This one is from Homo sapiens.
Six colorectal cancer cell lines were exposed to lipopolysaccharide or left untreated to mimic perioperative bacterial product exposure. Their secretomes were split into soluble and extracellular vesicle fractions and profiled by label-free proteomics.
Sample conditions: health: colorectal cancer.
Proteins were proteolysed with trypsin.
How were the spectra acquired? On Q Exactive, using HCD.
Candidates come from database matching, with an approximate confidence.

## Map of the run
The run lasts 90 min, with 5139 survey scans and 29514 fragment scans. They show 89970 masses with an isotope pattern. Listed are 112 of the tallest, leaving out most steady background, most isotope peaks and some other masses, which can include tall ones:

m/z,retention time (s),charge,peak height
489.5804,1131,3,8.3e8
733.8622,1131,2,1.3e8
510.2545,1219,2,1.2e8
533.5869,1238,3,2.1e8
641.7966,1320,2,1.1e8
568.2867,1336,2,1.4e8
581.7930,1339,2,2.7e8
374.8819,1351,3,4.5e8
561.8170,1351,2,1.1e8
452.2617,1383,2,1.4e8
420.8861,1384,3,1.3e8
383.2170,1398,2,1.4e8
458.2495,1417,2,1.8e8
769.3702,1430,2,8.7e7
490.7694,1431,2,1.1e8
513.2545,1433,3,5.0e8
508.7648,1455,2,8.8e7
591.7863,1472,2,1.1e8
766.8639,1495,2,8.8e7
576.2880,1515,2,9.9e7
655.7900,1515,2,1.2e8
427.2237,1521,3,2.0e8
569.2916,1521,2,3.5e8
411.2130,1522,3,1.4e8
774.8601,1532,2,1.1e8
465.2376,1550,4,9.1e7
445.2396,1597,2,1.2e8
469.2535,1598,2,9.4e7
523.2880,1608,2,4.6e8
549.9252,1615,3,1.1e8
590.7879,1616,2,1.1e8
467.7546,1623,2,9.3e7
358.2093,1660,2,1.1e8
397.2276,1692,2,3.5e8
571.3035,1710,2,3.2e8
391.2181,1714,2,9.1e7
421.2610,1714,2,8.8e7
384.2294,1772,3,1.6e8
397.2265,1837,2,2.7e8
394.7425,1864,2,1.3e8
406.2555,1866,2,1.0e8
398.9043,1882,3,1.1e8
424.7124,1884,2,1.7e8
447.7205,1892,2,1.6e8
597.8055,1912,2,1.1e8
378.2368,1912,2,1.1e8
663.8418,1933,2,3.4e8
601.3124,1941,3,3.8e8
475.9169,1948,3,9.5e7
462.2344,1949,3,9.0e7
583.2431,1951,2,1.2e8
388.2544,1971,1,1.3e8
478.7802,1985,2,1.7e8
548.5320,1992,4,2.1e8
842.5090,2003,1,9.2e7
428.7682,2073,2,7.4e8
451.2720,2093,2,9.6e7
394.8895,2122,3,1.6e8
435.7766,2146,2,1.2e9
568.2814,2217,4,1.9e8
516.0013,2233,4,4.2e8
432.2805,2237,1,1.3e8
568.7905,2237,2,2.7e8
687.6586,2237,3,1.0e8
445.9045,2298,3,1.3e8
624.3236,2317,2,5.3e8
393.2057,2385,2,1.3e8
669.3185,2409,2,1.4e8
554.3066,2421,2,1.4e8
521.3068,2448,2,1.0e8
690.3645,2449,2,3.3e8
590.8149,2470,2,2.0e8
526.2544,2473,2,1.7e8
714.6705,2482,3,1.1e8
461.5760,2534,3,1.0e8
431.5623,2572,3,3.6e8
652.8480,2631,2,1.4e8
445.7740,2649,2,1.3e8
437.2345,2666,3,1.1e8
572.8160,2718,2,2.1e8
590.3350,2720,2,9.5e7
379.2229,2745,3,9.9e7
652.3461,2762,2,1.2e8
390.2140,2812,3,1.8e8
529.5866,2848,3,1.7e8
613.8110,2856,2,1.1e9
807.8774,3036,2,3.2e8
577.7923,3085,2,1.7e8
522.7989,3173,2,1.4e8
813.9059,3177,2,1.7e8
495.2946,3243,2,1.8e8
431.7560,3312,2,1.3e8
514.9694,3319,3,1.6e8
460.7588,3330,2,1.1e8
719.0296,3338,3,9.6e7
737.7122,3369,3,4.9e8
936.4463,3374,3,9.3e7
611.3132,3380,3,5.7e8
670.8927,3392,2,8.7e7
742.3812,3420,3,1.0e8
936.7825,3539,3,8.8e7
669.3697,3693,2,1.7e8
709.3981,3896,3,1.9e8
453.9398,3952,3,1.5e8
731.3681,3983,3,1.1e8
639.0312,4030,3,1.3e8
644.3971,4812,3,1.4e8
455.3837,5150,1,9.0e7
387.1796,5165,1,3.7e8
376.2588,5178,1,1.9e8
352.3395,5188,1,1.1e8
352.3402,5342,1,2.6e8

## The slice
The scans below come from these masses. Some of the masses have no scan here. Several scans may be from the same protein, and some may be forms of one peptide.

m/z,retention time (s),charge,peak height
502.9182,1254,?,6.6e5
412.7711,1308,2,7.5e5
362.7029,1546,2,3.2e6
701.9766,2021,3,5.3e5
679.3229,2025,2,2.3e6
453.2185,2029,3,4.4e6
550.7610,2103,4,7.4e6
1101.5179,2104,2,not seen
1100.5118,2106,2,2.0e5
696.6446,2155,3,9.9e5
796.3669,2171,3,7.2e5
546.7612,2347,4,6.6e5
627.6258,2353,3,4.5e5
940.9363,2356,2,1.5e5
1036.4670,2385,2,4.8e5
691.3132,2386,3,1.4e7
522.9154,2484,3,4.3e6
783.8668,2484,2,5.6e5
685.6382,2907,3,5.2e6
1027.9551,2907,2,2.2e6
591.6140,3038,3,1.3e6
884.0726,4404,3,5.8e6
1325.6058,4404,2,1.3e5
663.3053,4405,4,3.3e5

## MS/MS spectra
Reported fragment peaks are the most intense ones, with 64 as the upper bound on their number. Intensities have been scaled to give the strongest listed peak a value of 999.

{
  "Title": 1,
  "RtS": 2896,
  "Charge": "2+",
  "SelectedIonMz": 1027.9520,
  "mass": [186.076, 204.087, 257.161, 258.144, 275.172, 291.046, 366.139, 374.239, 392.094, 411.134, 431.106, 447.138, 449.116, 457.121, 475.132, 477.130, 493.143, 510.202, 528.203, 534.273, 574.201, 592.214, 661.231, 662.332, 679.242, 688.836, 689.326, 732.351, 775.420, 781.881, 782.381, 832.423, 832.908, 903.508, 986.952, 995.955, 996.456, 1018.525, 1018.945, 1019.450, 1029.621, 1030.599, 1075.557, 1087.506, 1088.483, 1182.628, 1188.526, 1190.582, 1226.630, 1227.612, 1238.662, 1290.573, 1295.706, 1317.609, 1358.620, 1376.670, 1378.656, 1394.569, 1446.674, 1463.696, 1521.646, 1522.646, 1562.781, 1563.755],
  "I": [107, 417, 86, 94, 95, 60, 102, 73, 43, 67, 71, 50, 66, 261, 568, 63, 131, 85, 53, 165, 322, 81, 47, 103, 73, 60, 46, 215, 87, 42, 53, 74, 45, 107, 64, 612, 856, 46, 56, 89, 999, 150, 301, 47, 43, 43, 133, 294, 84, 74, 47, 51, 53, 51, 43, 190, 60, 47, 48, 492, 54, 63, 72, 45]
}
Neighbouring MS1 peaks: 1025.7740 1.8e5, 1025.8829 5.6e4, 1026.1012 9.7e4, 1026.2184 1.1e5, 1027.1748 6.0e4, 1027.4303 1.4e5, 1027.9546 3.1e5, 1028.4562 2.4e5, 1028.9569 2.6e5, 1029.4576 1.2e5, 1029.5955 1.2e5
Top hit: C[Pyro-carbamidomethyl]M[Oxidation]TTVSWDGDKLQC[Carbamidomethyl]VQK
Reliability: 90%
Annotation:
- 275.172: y2
- 374.239: y3
- 534.273: y4
- 662.332: y5
- 775.420: y6
- 903.508: y7
- 1018.525: y8
- 1075.557: y9
- 1190.582: y10
- 1376.670: y11
- 688.836: y11^2+
- 1463.696: y12
- 732.351: y12^2+
- 1562.781: y13
- 781.881: y13^2+
- 291.046: b2
- 392.094: b3
- 493.143: b4
- 592.214: b5
- 679.242: b6
- 1521.646: b13
- 257.161: y2-18
- 258.144: y2-17
- 1446.674: y12-17
- 475.132: b4-18
- 574.201: b5-18
- 661.231: b6-18
- 995.955: p-64^2+
- 1018.945: p-18^2+
- 1019.450: p-17^2+
- 782.381: y13^2+ M+1
- 996.456: p-64^2+ M+1
- 1522.646: b13 M+1

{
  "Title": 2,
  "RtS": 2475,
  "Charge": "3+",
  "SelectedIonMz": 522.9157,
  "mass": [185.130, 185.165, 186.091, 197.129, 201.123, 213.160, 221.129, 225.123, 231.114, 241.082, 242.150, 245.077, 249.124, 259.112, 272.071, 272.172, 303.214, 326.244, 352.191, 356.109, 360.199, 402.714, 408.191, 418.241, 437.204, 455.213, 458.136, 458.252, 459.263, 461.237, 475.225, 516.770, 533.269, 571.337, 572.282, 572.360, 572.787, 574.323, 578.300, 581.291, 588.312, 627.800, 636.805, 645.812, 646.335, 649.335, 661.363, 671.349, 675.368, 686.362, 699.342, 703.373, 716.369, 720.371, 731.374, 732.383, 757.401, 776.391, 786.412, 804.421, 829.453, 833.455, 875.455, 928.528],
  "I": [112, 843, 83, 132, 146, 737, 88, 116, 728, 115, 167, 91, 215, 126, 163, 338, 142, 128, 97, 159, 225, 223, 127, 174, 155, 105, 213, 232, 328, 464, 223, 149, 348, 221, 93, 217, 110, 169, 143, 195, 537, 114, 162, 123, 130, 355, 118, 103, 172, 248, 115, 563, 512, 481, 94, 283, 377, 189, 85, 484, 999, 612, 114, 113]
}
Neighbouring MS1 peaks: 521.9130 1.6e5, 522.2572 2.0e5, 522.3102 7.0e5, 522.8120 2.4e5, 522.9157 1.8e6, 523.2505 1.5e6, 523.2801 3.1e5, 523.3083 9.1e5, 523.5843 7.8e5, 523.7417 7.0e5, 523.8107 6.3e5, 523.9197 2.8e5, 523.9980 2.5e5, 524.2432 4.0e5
Top hit: EFEEDLTGIDDRK
Reliability: 99%
Annotation:
- 303.214: y2
- 418.241: y3
- 533.269: y4
- 703.373: y6
- 352.191: y6^2+
- 804.421: y7
- 402.714: y7^2+
- 516.770: y9^2+
- 581.291: y10^2+
- 645.812: y11^2+
- 786.412: y7-18
- 572.282: y10-18^2+
- 636.805: y11-18^2+
- 249.124: a2
- 572.787: y10-18^2+ M+1

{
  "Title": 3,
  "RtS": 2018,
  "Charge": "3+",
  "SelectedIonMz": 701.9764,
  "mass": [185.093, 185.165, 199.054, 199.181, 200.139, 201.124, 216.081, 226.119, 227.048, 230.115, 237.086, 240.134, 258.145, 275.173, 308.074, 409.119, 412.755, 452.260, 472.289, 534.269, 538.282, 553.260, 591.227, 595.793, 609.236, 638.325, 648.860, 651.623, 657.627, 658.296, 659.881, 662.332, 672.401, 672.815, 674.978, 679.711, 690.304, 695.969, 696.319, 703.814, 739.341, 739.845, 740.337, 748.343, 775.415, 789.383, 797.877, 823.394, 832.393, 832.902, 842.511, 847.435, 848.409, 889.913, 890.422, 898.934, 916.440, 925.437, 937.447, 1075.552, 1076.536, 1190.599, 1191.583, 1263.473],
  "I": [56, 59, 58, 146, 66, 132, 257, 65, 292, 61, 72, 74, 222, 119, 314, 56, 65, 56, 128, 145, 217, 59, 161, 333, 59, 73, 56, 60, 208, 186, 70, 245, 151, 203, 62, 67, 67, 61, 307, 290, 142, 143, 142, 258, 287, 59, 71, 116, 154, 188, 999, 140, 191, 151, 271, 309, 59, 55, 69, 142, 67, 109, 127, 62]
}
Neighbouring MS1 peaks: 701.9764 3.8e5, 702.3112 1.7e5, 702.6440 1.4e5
Relative to scan 1, this peptide measures about 49.02 Da heavier. Recurring here: scan 1's y2, y4, y5, y6, y9 and y10.
Top hit: C[Carbamidomethyl]M[Oxidation]TTVSW[Dioxidation]DGDKLQC[Carbamidomethyl]VQK
Reliability: 90%
Annotation:
- 275.173: y2
- 534.269: y4
- 662.332: y5
- 775.415: y6
- 452.260: y7^2+
- 1075.552: y9
- 538.282: y9^2+
- 1190.599: y10
- 595.793: y10^2+
- 748.343: y12^2+
- 797.877: y13^2+
- 848.409: y14^2+
- 898.934: y15^2+
- 308.074: b2
- 409.119: b3
- 609.236: b5
- 258.145: y2-17
- 696.319: y11-17^2+
- 739.341: y12-18^2+
- 739.845: y12-17^2+
- 889.913: y15-18^2+
- 890.422: y15-17^2+
- 591.227: b5-18
- 695.969: p-18^3+
- 201.124: int(TV)

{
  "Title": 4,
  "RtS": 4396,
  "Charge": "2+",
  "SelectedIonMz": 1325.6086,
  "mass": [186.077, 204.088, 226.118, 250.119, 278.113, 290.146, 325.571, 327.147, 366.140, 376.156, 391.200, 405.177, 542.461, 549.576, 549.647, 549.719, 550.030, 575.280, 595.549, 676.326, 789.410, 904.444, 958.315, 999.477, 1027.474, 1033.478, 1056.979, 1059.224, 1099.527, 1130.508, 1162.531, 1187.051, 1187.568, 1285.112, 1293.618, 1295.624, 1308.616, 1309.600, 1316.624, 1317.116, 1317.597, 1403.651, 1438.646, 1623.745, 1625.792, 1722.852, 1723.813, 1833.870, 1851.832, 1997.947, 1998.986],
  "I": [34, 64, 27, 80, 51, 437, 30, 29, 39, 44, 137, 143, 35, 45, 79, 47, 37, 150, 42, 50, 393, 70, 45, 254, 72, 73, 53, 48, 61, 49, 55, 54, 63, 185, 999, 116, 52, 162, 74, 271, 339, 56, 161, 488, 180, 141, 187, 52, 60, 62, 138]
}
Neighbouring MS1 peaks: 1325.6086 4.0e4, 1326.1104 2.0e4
Top hit: NYIM[Oxidation]DFQVGKEFEEDLTGIDDR
Reliability: 99%
Annotation:
- 290.146: y2
- 405.177: y3
- 575.280: y5
- 676.326: y6
- 789.410: y7
- 904.444: y8
- 1033.478: y9
- 1162.531: y10
- 1309.600: y11
- 1438.646: y12
- 1623.745: y14
- 1722.852: y15
- 1997.947: y17
- 999.477: y17^2+
- 1056.979: y18^2+
- 1130.508: y19^2+
- 1187.051: y20^2+
- 278.113: b2
- 391.200: b3
- 1027.474: b8
- 1833.870: y16-17
- 250.119: a2
- 376.156: int(IM[Oxidation]D)

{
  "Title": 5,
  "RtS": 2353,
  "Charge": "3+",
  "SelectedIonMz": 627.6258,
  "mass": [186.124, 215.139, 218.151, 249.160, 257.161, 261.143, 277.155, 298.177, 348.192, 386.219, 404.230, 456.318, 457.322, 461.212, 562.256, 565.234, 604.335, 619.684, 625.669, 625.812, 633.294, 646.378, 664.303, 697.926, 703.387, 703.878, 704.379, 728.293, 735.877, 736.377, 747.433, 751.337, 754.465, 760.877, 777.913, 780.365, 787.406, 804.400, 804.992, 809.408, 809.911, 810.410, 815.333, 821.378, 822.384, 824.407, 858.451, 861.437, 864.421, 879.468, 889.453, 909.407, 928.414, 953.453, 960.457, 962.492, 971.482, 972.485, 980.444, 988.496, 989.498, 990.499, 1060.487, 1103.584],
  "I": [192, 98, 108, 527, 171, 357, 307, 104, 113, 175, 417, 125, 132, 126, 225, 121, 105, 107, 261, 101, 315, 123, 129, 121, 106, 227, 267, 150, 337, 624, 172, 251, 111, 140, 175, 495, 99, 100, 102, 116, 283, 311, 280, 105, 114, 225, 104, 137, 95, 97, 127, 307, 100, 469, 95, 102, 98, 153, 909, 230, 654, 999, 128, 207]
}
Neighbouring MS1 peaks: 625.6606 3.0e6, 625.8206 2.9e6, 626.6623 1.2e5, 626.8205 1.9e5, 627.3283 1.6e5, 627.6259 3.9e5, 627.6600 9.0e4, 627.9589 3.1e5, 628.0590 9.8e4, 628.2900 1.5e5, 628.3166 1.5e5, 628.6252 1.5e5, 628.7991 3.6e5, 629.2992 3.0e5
Top hit: [Acetyl]-M[Oxidation]NRPAPVEISYENM[Oxidation]R
Reliability: 90%
Annotation:
- 565.234: y4
- 728.293: y5
- 815.333: y6
- 928.414: y7
- 824.407: b7
- 953.453: b8
- 780.365: b13^2+
- 664.303: y5-64
- 751.337: y6-64
- 864.421: y7-64
- 889.453: b8-64

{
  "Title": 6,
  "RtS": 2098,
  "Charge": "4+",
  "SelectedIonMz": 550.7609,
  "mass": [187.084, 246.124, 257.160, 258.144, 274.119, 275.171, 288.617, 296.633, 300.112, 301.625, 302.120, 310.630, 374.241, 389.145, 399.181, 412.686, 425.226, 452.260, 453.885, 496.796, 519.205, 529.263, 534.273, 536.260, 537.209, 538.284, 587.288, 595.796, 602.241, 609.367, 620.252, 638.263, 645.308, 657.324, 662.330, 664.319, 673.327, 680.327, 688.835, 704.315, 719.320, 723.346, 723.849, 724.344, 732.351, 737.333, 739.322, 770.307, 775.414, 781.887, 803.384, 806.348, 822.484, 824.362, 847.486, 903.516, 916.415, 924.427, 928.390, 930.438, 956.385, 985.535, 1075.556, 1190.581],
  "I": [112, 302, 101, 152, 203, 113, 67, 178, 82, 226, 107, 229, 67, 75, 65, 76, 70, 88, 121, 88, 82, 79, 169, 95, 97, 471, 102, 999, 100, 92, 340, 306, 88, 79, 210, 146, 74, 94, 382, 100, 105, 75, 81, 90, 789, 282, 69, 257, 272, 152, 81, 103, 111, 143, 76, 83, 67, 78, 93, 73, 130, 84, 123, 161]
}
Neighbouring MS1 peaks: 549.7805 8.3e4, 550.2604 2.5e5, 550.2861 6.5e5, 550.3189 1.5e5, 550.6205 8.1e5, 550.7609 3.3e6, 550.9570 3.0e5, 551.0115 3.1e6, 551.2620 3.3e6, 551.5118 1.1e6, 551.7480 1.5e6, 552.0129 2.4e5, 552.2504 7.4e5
Against scan 3, this peptide measures about 96.11 Da heavier. Shared peaks include scan 3's y4, y5, y6, y7^2+, y9, y9^2+, y10 and y10^2+.
Top hit: KC[Carbamidomethyl]M[Oxidation]TTVSWDGDKLQC[Carbamidomethyl]VQK
Reliability: 99%
Annotation:
- 275.171: y2
- 374.241: y3
- 534.273: y4
- 662.330: y5
- 775.414: y6
- 903.516: y7
- 452.260: y7^2+
- 1075.556: y9
- 538.284: y9^2+
- 1190.581: y10
- 595.796: y10^2+
- 688.835: y11^2+
- 732.351: y12^2+
- 781.887: y13^2+
- 638.263: b5
- 737.333: b6
- 824.362: b7
- 412.686: b7^2+
- 257.160: y2-18
- 258.144: y2-17
- 645.308: y5-17
- 587.288: y10-17^2+
- 680.327: y11-17^2+
- 723.346: y12-18^2+
- 519.205: b4-18
- 620.252: b5-18
- 310.630: b5-18^2+
- 719.320: b6-18
- 806.348: b7-18
- 246.124: int(SW-28)
- 274.119: int(SW)
- 389.145: int(SWD)
- 723.849: y12-18^2+ M+1
- 724.344: y12-18^2+ M+2

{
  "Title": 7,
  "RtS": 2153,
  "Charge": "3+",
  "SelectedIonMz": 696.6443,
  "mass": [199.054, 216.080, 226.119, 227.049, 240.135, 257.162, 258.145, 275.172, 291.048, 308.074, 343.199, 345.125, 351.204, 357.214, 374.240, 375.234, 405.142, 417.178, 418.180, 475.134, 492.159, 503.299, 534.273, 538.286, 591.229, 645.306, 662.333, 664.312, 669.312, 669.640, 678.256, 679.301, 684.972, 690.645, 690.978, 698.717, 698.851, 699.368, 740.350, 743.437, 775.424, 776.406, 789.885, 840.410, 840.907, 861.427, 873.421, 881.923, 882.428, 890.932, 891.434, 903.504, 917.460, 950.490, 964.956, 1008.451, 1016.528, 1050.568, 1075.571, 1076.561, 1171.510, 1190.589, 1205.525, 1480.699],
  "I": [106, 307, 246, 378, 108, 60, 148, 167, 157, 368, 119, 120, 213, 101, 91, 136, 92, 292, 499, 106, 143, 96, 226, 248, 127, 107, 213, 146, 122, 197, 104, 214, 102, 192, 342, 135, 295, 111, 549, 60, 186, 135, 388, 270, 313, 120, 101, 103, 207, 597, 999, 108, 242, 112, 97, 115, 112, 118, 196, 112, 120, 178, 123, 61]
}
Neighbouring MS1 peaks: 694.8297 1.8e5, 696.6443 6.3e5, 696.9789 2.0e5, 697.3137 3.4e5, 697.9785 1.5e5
Compared with scan 3, this peptide measures about 16.00 Da lighter. Shared peaks include that scan's b2, y2, y4, y5, y6, y9, y9^2+ and y10. Shifted by that mass, divided by the ion's charge: that scan's y12^2+ to 740.350, y13^2+ to 789.885, y14^2+ to 840.410, y15^2+ to 890.932.
Top hit: C[Carbamidomethyl]M[Oxidation]TTVSW[Oxidation]DGDKLQC[Carbamidomethyl]VQK
Reliability: 75%
Annotation:
- 275.172: y2
- 374.240: y3
- 534.273: y4
- 662.333: y5
- 775.424: y6
- 903.504: y7
- 1075.571: y9
- 538.286: y9^2+
- 1190.589: y10
- 740.350: y12^2+
- 789.885: y13^2+
- 840.410: y14^2+
- 890.932: y15^2+
- 308.074: b2
- 257.162: y2-18
- 258.145: y2-17
- 357.214: y3-17
- 645.306: y5-17
- 881.923: y15-18^2+
- 882.428: y15-17^2+
- 345.125: b3-64
- 492.159: b4-18
- 591.229: b5-18
- 678.256: b6-18
- 690.645: p-18^3+
- 690.978: p-17^3+
- 405.142: int(SW[Oxidation]D)
- 840.907: y14^2+ M+1
- 891.434: y15^2+ M+1

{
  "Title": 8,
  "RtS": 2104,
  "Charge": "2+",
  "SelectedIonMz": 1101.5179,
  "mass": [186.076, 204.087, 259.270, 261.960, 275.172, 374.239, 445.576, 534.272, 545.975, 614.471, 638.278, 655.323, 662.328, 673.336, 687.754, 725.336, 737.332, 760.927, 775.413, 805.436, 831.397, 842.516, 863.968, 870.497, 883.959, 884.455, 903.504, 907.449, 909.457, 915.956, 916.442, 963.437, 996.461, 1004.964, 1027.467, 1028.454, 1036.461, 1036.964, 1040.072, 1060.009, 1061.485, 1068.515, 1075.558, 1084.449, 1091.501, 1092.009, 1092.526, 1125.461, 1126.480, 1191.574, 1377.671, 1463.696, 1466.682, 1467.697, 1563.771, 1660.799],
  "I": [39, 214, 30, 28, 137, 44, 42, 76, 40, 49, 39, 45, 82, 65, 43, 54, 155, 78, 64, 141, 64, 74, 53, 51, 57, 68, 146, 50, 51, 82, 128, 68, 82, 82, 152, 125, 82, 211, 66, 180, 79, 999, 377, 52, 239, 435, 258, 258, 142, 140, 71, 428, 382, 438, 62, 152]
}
Top hit: KC[Carbamidomethyl]M[Oxidation]TTVSWDGDKLQC[Carbamidomethyl]VQK isolated at M+2
Reliability: 99%
Annotation:
- 275.172: y2
- 374.239: y3
- 534.272: y4
- 662.328: y5
- 775.413: y6
- 903.504: y7
- 1075.558: y9
- 1463.696: y12
- 1036.461: y17^2+
- 737.332: b6
- 1125.461: b9
- 963.437: b16^2+
- 1027.467: b17^2+
- 673.336: b6-64
- 1068.515: p-64^2+
- 1091.501: p-18^2+
- 1092.009: p-17^2+
- 1036.964: y17^2+ M+1

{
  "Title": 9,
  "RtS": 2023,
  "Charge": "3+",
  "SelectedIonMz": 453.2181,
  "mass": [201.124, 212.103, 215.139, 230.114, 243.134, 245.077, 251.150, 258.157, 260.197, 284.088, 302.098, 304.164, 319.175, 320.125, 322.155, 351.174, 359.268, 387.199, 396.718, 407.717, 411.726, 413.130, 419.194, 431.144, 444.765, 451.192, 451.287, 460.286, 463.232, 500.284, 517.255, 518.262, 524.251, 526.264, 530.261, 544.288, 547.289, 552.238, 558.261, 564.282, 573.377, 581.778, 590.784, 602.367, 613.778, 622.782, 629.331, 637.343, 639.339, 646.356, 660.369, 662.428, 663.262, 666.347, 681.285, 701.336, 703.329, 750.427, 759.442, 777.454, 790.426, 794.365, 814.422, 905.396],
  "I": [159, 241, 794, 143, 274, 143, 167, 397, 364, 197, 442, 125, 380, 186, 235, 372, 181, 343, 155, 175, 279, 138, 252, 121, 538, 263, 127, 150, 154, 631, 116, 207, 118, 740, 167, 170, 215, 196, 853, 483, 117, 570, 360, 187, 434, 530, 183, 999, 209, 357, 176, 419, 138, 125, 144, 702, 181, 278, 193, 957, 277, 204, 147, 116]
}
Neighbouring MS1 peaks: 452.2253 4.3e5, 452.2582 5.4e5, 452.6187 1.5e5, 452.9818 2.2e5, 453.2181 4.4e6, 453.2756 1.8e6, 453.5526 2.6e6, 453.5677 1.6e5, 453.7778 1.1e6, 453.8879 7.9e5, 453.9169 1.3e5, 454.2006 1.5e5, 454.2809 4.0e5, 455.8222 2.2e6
Top hit: IEGDELHLEM[Oxidation]R
Reliability: 99%
Annotation:
- 322.155: y2
- 451.192: y3
- 564.282: y4
- 701.336: y5
- 351.174: y5^2+
- 814.422: y6
- 407.717: y6^2+
- 558.261: y9^2+
- 622.782: y10^2+
- 243.134: b2
- 794.365: b7
- 258.157: y2-64
- 387.199: y3-64
- 500.284: y4-64
- 637.343: y5-64
- 319.175: y5-64^2+
- 750.427: y6-64
- 463.232: y7-18^2+
- 526.264: y9-64^2+
- 590.784: y10-64^2+
- 613.778: y10-18^2+
- 215.139: a2
- 284.088: int(EGD-18)
- 302.098: int(EGD)
- 431.144: int(EGDE)

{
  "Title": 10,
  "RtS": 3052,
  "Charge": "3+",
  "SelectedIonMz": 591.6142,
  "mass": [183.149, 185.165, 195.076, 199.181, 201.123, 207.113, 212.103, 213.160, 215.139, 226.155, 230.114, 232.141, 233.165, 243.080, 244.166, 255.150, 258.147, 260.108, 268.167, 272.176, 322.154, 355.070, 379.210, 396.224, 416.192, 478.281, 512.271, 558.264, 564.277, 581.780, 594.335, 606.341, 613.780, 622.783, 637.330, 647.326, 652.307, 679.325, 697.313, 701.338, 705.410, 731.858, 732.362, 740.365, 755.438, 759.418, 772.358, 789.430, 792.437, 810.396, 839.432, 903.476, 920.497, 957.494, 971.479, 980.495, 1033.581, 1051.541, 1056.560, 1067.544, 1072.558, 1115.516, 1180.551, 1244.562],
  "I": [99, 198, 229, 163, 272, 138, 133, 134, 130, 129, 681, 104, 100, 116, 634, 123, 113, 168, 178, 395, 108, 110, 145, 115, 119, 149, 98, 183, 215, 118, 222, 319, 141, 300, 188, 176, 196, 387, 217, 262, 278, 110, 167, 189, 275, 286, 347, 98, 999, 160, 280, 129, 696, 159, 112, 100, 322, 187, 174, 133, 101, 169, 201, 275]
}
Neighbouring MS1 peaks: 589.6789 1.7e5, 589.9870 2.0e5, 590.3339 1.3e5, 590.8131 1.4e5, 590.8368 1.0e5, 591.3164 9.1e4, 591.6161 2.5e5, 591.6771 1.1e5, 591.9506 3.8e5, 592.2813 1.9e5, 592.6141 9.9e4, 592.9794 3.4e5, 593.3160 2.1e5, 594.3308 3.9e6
Compared with scan 9, this peptide measures about 415.19 Da heavier. The peaks in common include scan 9's y2, y4, y5, y9^2+ and y10^2+.
Top hit: TQWIEGDELHLEM[Oxidation]R
Reliability: 99%
Annotation:
- 322.154: y2
- 564.277: y4
- 701.338: y5
- 1115.516: y9
- 558.264: y9^2+
- 1244.562: y10
- 622.783: y10^2+
- 679.325: y11^2+
- 772.358: y12^2+
- 230.114: b2
- 416.192: b3
- 613.780: y10-18^2+
- 647.326: y11-64^2+
- 740.365: y12-64^2+
- 212.103: b2-18

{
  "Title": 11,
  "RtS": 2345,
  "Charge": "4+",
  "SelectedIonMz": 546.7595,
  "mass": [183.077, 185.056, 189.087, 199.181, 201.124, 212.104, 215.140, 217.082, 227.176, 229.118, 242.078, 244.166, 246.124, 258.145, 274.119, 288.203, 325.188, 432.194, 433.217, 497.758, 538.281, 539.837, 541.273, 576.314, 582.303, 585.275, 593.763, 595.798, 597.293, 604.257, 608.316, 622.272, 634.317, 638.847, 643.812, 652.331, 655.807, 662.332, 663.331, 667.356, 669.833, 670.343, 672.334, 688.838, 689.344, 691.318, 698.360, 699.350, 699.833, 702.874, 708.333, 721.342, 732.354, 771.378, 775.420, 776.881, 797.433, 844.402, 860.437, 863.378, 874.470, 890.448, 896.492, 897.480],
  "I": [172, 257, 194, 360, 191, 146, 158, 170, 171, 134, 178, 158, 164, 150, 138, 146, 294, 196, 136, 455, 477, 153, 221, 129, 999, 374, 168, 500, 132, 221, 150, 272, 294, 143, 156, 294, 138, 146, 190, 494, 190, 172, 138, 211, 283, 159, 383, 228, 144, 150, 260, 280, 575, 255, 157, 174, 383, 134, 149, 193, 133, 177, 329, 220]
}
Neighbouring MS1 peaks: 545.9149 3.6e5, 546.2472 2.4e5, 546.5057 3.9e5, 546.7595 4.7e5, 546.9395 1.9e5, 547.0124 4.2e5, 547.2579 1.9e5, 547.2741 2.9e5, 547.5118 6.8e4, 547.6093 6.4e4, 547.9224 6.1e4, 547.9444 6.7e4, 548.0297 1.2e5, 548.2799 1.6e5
Compared with scan 6, this peptide measures about 16.01 Da lighter. Shared peaks include scan 6's y5, y6, y9^2+, y10^2+, y11^2+ and y12^2+. Moved by the same mass: that scan's b5 to 622.272, b6 to 721.342.
Top hit: KC[Carbamidomethyl]MTTVSWDGDKLQC[Carbamidomethyl]VQK
Reliability: 90%
Annotation:
- 662.332: y5
- 775.420: y6
- 538.281: y9^2+
- 595.798: y10^2+
- 688.838: y11^2+
- 732.354: y12^2+
- 622.272: b5
- 721.342: b6
- 258.145: y2-17
- 689.344: y11^2+ M+1

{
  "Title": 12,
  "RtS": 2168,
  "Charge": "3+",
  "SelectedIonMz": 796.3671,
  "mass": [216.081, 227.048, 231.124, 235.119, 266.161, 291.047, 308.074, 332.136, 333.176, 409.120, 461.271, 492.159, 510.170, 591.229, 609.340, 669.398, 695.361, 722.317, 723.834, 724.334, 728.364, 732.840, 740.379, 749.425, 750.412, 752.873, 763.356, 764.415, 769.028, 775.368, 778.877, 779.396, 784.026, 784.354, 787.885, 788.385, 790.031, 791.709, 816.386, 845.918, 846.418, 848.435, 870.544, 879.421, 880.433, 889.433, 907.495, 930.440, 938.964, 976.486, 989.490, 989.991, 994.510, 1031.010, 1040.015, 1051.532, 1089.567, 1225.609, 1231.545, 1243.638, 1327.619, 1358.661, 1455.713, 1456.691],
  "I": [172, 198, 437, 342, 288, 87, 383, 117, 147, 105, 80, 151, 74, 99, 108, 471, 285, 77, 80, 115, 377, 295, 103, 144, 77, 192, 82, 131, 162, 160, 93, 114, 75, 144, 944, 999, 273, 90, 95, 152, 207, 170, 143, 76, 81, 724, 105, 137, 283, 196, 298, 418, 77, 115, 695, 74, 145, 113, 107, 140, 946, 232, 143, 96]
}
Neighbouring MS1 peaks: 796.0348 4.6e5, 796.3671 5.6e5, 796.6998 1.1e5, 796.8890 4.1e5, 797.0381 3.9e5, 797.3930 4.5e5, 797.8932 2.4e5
Top hit: C[Carbamidomethyl]M[Oxidation]TTVSWDGDKLQC[Carbamidomethyl]VQKGEK isolated at M+1
Reliability: 99%
Annotation:
- 333.176: y3
- 461.271: y4
- 848.435: y7
- 976.486: y8
- 1089.567: y9
- 609.340: y10^2+
- 695.361: y12^2+
- 752.873: y13^2+
- 845.918: y14^2+
- 889.433: y15^2+
- 938.964: y16^2+
- 989.490: y17^2+
- 1040.015: y18^2+
- 308.074: b2
- 409.120: b3
- 510.170: b4
- 880.433: y15-18^2+
- 930.440: y16-17^2+
- 1031.010: y18-18^2+
- 492.159: b4-18
- 591.229: b5-18
- 790.031: p-18^3+
- 846.418: y14^2+ M+1
- 989.991: y17^2+ M+1

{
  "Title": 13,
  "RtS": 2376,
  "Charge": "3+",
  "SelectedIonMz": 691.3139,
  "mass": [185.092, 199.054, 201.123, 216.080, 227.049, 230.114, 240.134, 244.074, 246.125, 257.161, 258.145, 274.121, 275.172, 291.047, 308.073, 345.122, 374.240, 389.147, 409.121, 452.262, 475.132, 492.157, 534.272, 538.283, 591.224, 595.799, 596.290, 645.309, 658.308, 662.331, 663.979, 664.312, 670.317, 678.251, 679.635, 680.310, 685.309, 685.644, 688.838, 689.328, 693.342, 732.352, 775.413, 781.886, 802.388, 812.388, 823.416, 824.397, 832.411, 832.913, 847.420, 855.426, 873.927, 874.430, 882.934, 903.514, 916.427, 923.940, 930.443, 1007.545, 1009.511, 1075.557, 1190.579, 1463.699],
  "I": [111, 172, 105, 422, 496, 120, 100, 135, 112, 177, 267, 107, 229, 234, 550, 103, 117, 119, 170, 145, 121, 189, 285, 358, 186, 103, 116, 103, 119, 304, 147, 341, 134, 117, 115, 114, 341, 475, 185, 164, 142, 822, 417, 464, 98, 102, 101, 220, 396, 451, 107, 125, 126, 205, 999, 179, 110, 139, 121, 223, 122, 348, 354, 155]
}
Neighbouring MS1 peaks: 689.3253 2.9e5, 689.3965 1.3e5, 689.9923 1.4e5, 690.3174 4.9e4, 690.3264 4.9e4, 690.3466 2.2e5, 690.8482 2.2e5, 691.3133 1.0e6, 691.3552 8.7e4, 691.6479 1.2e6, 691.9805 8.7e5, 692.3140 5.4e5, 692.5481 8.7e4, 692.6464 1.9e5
Compared with scan 1, the neutral mass is about 17.03 Da heavier. Recurring here: that scan's y6, y7, y9, y10, y11^2+, y12, y12^2+ and y13^2+. Moved by the same mass: scan 1's b2 to 308.073, b3 to 409.121.
Top hit: C[Carbamidomethyl]M[Oxidation]TTVSWDGDKLQC[Carbamidomethyl]VQK
Reliability: 99%
Annotation:
- 275.172: y2
- 374.240: y3
- 534.272: y4
- 662.331: y5
- 775.413: y6
- 903.514: y7
- 452.262: y7^2+
- 1075.557: y9
- 538.283: y9^2+
- 1190.579: y10
- 595.799: y10^2+
- 688.838: y11^2+
- 1463.699: y12
- 732.352: y12^2+
- 781.886: y13^2+
- 832.411: y14^2+
- 882.934: y15^2+
- 308.073: b2
- 409.121: b3
- 257.161: y2-18
- 258.145: y2-17
- 645.309: y5-17
- 873.927: y15-18^2+
- 244.074: b2-64
- 345.122: b3-64
- 492.157: b4-18
- 591.224: b5-18
- 685.309: p-18^3+
- 685.644: p-17^3+
- 201.123: int(TV)
- 246.125: int(SW-28)
- 274.121: int(SW)
- 389.147: int(SWD)
- 832.913: y14^2+ M+1
- 874.430: y15-18^2+ M+1

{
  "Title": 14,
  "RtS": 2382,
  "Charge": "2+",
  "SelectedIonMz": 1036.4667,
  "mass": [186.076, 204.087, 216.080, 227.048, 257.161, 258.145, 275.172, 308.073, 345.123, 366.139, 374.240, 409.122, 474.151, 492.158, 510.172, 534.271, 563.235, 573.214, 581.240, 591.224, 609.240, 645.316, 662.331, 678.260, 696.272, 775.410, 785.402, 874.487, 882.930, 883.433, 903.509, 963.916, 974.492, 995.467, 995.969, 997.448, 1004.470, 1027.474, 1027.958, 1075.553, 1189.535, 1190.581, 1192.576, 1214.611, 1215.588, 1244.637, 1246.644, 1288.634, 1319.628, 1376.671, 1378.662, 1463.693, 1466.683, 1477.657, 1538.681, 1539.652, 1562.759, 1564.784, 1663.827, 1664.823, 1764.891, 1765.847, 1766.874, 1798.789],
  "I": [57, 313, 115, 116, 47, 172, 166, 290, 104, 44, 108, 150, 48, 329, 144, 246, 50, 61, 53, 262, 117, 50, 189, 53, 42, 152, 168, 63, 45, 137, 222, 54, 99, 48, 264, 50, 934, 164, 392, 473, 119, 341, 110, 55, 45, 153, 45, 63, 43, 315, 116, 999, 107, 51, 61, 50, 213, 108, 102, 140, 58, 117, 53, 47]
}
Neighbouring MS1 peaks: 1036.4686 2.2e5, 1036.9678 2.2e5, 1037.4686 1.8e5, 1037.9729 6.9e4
The same neutral mass as scan 13, at another charge and at about the same time. The peaks in common include that scan's y4, y5, y6, y7, y9, y10, y12 and y15^2+.
Top hit: C[Carbamidomethyl]M[Oxidation]TTVSWDGDKLQC[Carbamidomethyl]VQK
Reliability: 99%
Annotation:
- 275.172: y2
- 374.240: y3
- 534.271: y4
- 662.331: y5
- 775.410: y6
- 903.509: y7
- 1075.553: y9
- 1190.581: y10
- 1376.671: y11
- 1463.693: y12
- 1562.759: y13
- 1663.827: y14
- 1764.891: y15
- 882.930: y15^2+
- 308.073: b2
- 409.122: b3
- 510.172: b4
- 609.240: b5
- 696.272: b6
- 1538.681: b13
- 257.161: y2-18
- 258.145: y2-17
- 345.123: b3-64
- 492.158: b4-18
- 591.224: b5-18
- 678.260: b6-18
- 581.240: a5
- 1004.470: p-64^2+
- 1027.474: p-18^2+
- 1027.958: p-17^2+
- 1664.823: y14 M+1

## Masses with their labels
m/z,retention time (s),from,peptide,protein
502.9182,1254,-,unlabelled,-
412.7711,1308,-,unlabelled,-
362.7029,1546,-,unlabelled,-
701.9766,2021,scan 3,C[Carbamidomethyl]M[Oxidation]TTVSW[Dioxidation]DGDKLQC[Carbamidomethyl]VQK,RBP1
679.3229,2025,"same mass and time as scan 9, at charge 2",IEGDELHLEM[Oxidation]R,RBP1
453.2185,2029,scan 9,IEGDELHLEM[Oxidation]R,RBP1
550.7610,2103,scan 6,KC[Carbamidomethyl]M[Oxidation]TTVSWDGDKLQC[Carbamidomethyl]VQK,RBP1
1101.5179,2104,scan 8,KC[Carbamidomethyl]M[Oxidation]TTVSWDGDKLQC[Carbamidomethyl]VQK isolated at M+2,RBP1
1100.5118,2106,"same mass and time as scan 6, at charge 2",KC[Carbamidomethyl]M[Oxidation]TTVSWDGDKLQC[Carbamidomethyl]VQK,RBP1
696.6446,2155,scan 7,C[Carbamidomethyl]M[Oxidation]TTVSW[Oxidation]DGDKLQC[Carbamidomethyl]VQK (uncertain),"RBP1, if the peptide is right"
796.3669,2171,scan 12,C[Carbamidomethyl]M[Oxidation]TTVSWDGDKLQC[Carbamidomethyl]VQKGEK isolated at M+1,RBP1
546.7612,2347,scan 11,KC[Carbamidomethyl]MTTVSWDGDKLQC[Carbamidomethyl]VQK,RBP1
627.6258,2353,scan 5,[Acetyl]-M[Oxidation]NRPAPVEISYENM[Oxidation]R,PTP4A2
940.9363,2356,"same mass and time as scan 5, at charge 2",[Acetyl]-M[Oxidation]NRPAPVEISYENM[Oxidation]R,PTP4A2
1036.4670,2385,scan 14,C[Carbamidomethyl]M[Oxidation]TTVSWDGDKLQC[Carbamidomethyl]VQK,RBP1
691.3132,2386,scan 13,C[Carbamidomethyl]M[Oxidation]TTVSWDGDKLQC[Carbamidomethyl]VQK,RBP1
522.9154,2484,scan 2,EFEEDLTGIDDRK,RBP1
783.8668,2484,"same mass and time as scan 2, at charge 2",EFEEDLTGIDDRK,RBP1
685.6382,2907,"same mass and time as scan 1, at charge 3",C[Pyro-carbamidomethyl]M[Oxidation]TTVSWDGDKLQC[Carbamidomethyl]VQK,RBP1
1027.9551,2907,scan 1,C[Pyro-carbamidomethyl]M[Oxidation]TTVSWDGDKLQC[Carbamidomethyl]VQK,RBP1
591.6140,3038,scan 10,TQWIEGDELHLEM[Oxidation]R,RBP1
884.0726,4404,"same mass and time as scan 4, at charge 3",NYIM[Oxidation]DFQVGKEFEEDLTGIDDR,RBP1
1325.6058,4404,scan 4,NYIM[Oxidation]DFQVGKEFEEDLTGIDDR,RBP1
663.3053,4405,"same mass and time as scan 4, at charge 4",NYIM[Oxidation]DFQVGKEFEEDLTGIDDR,RBP1

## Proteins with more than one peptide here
- Scans 1, 2, 3, 4, 6, 8, 9, 10, 11, 12, 13 and 14: 7 peptides of Retinol-binding protein 1 (RBP1, P09455). These scans cover residues 60-102 and 108-121 of its 135 residues. Scan 7 may belong here too.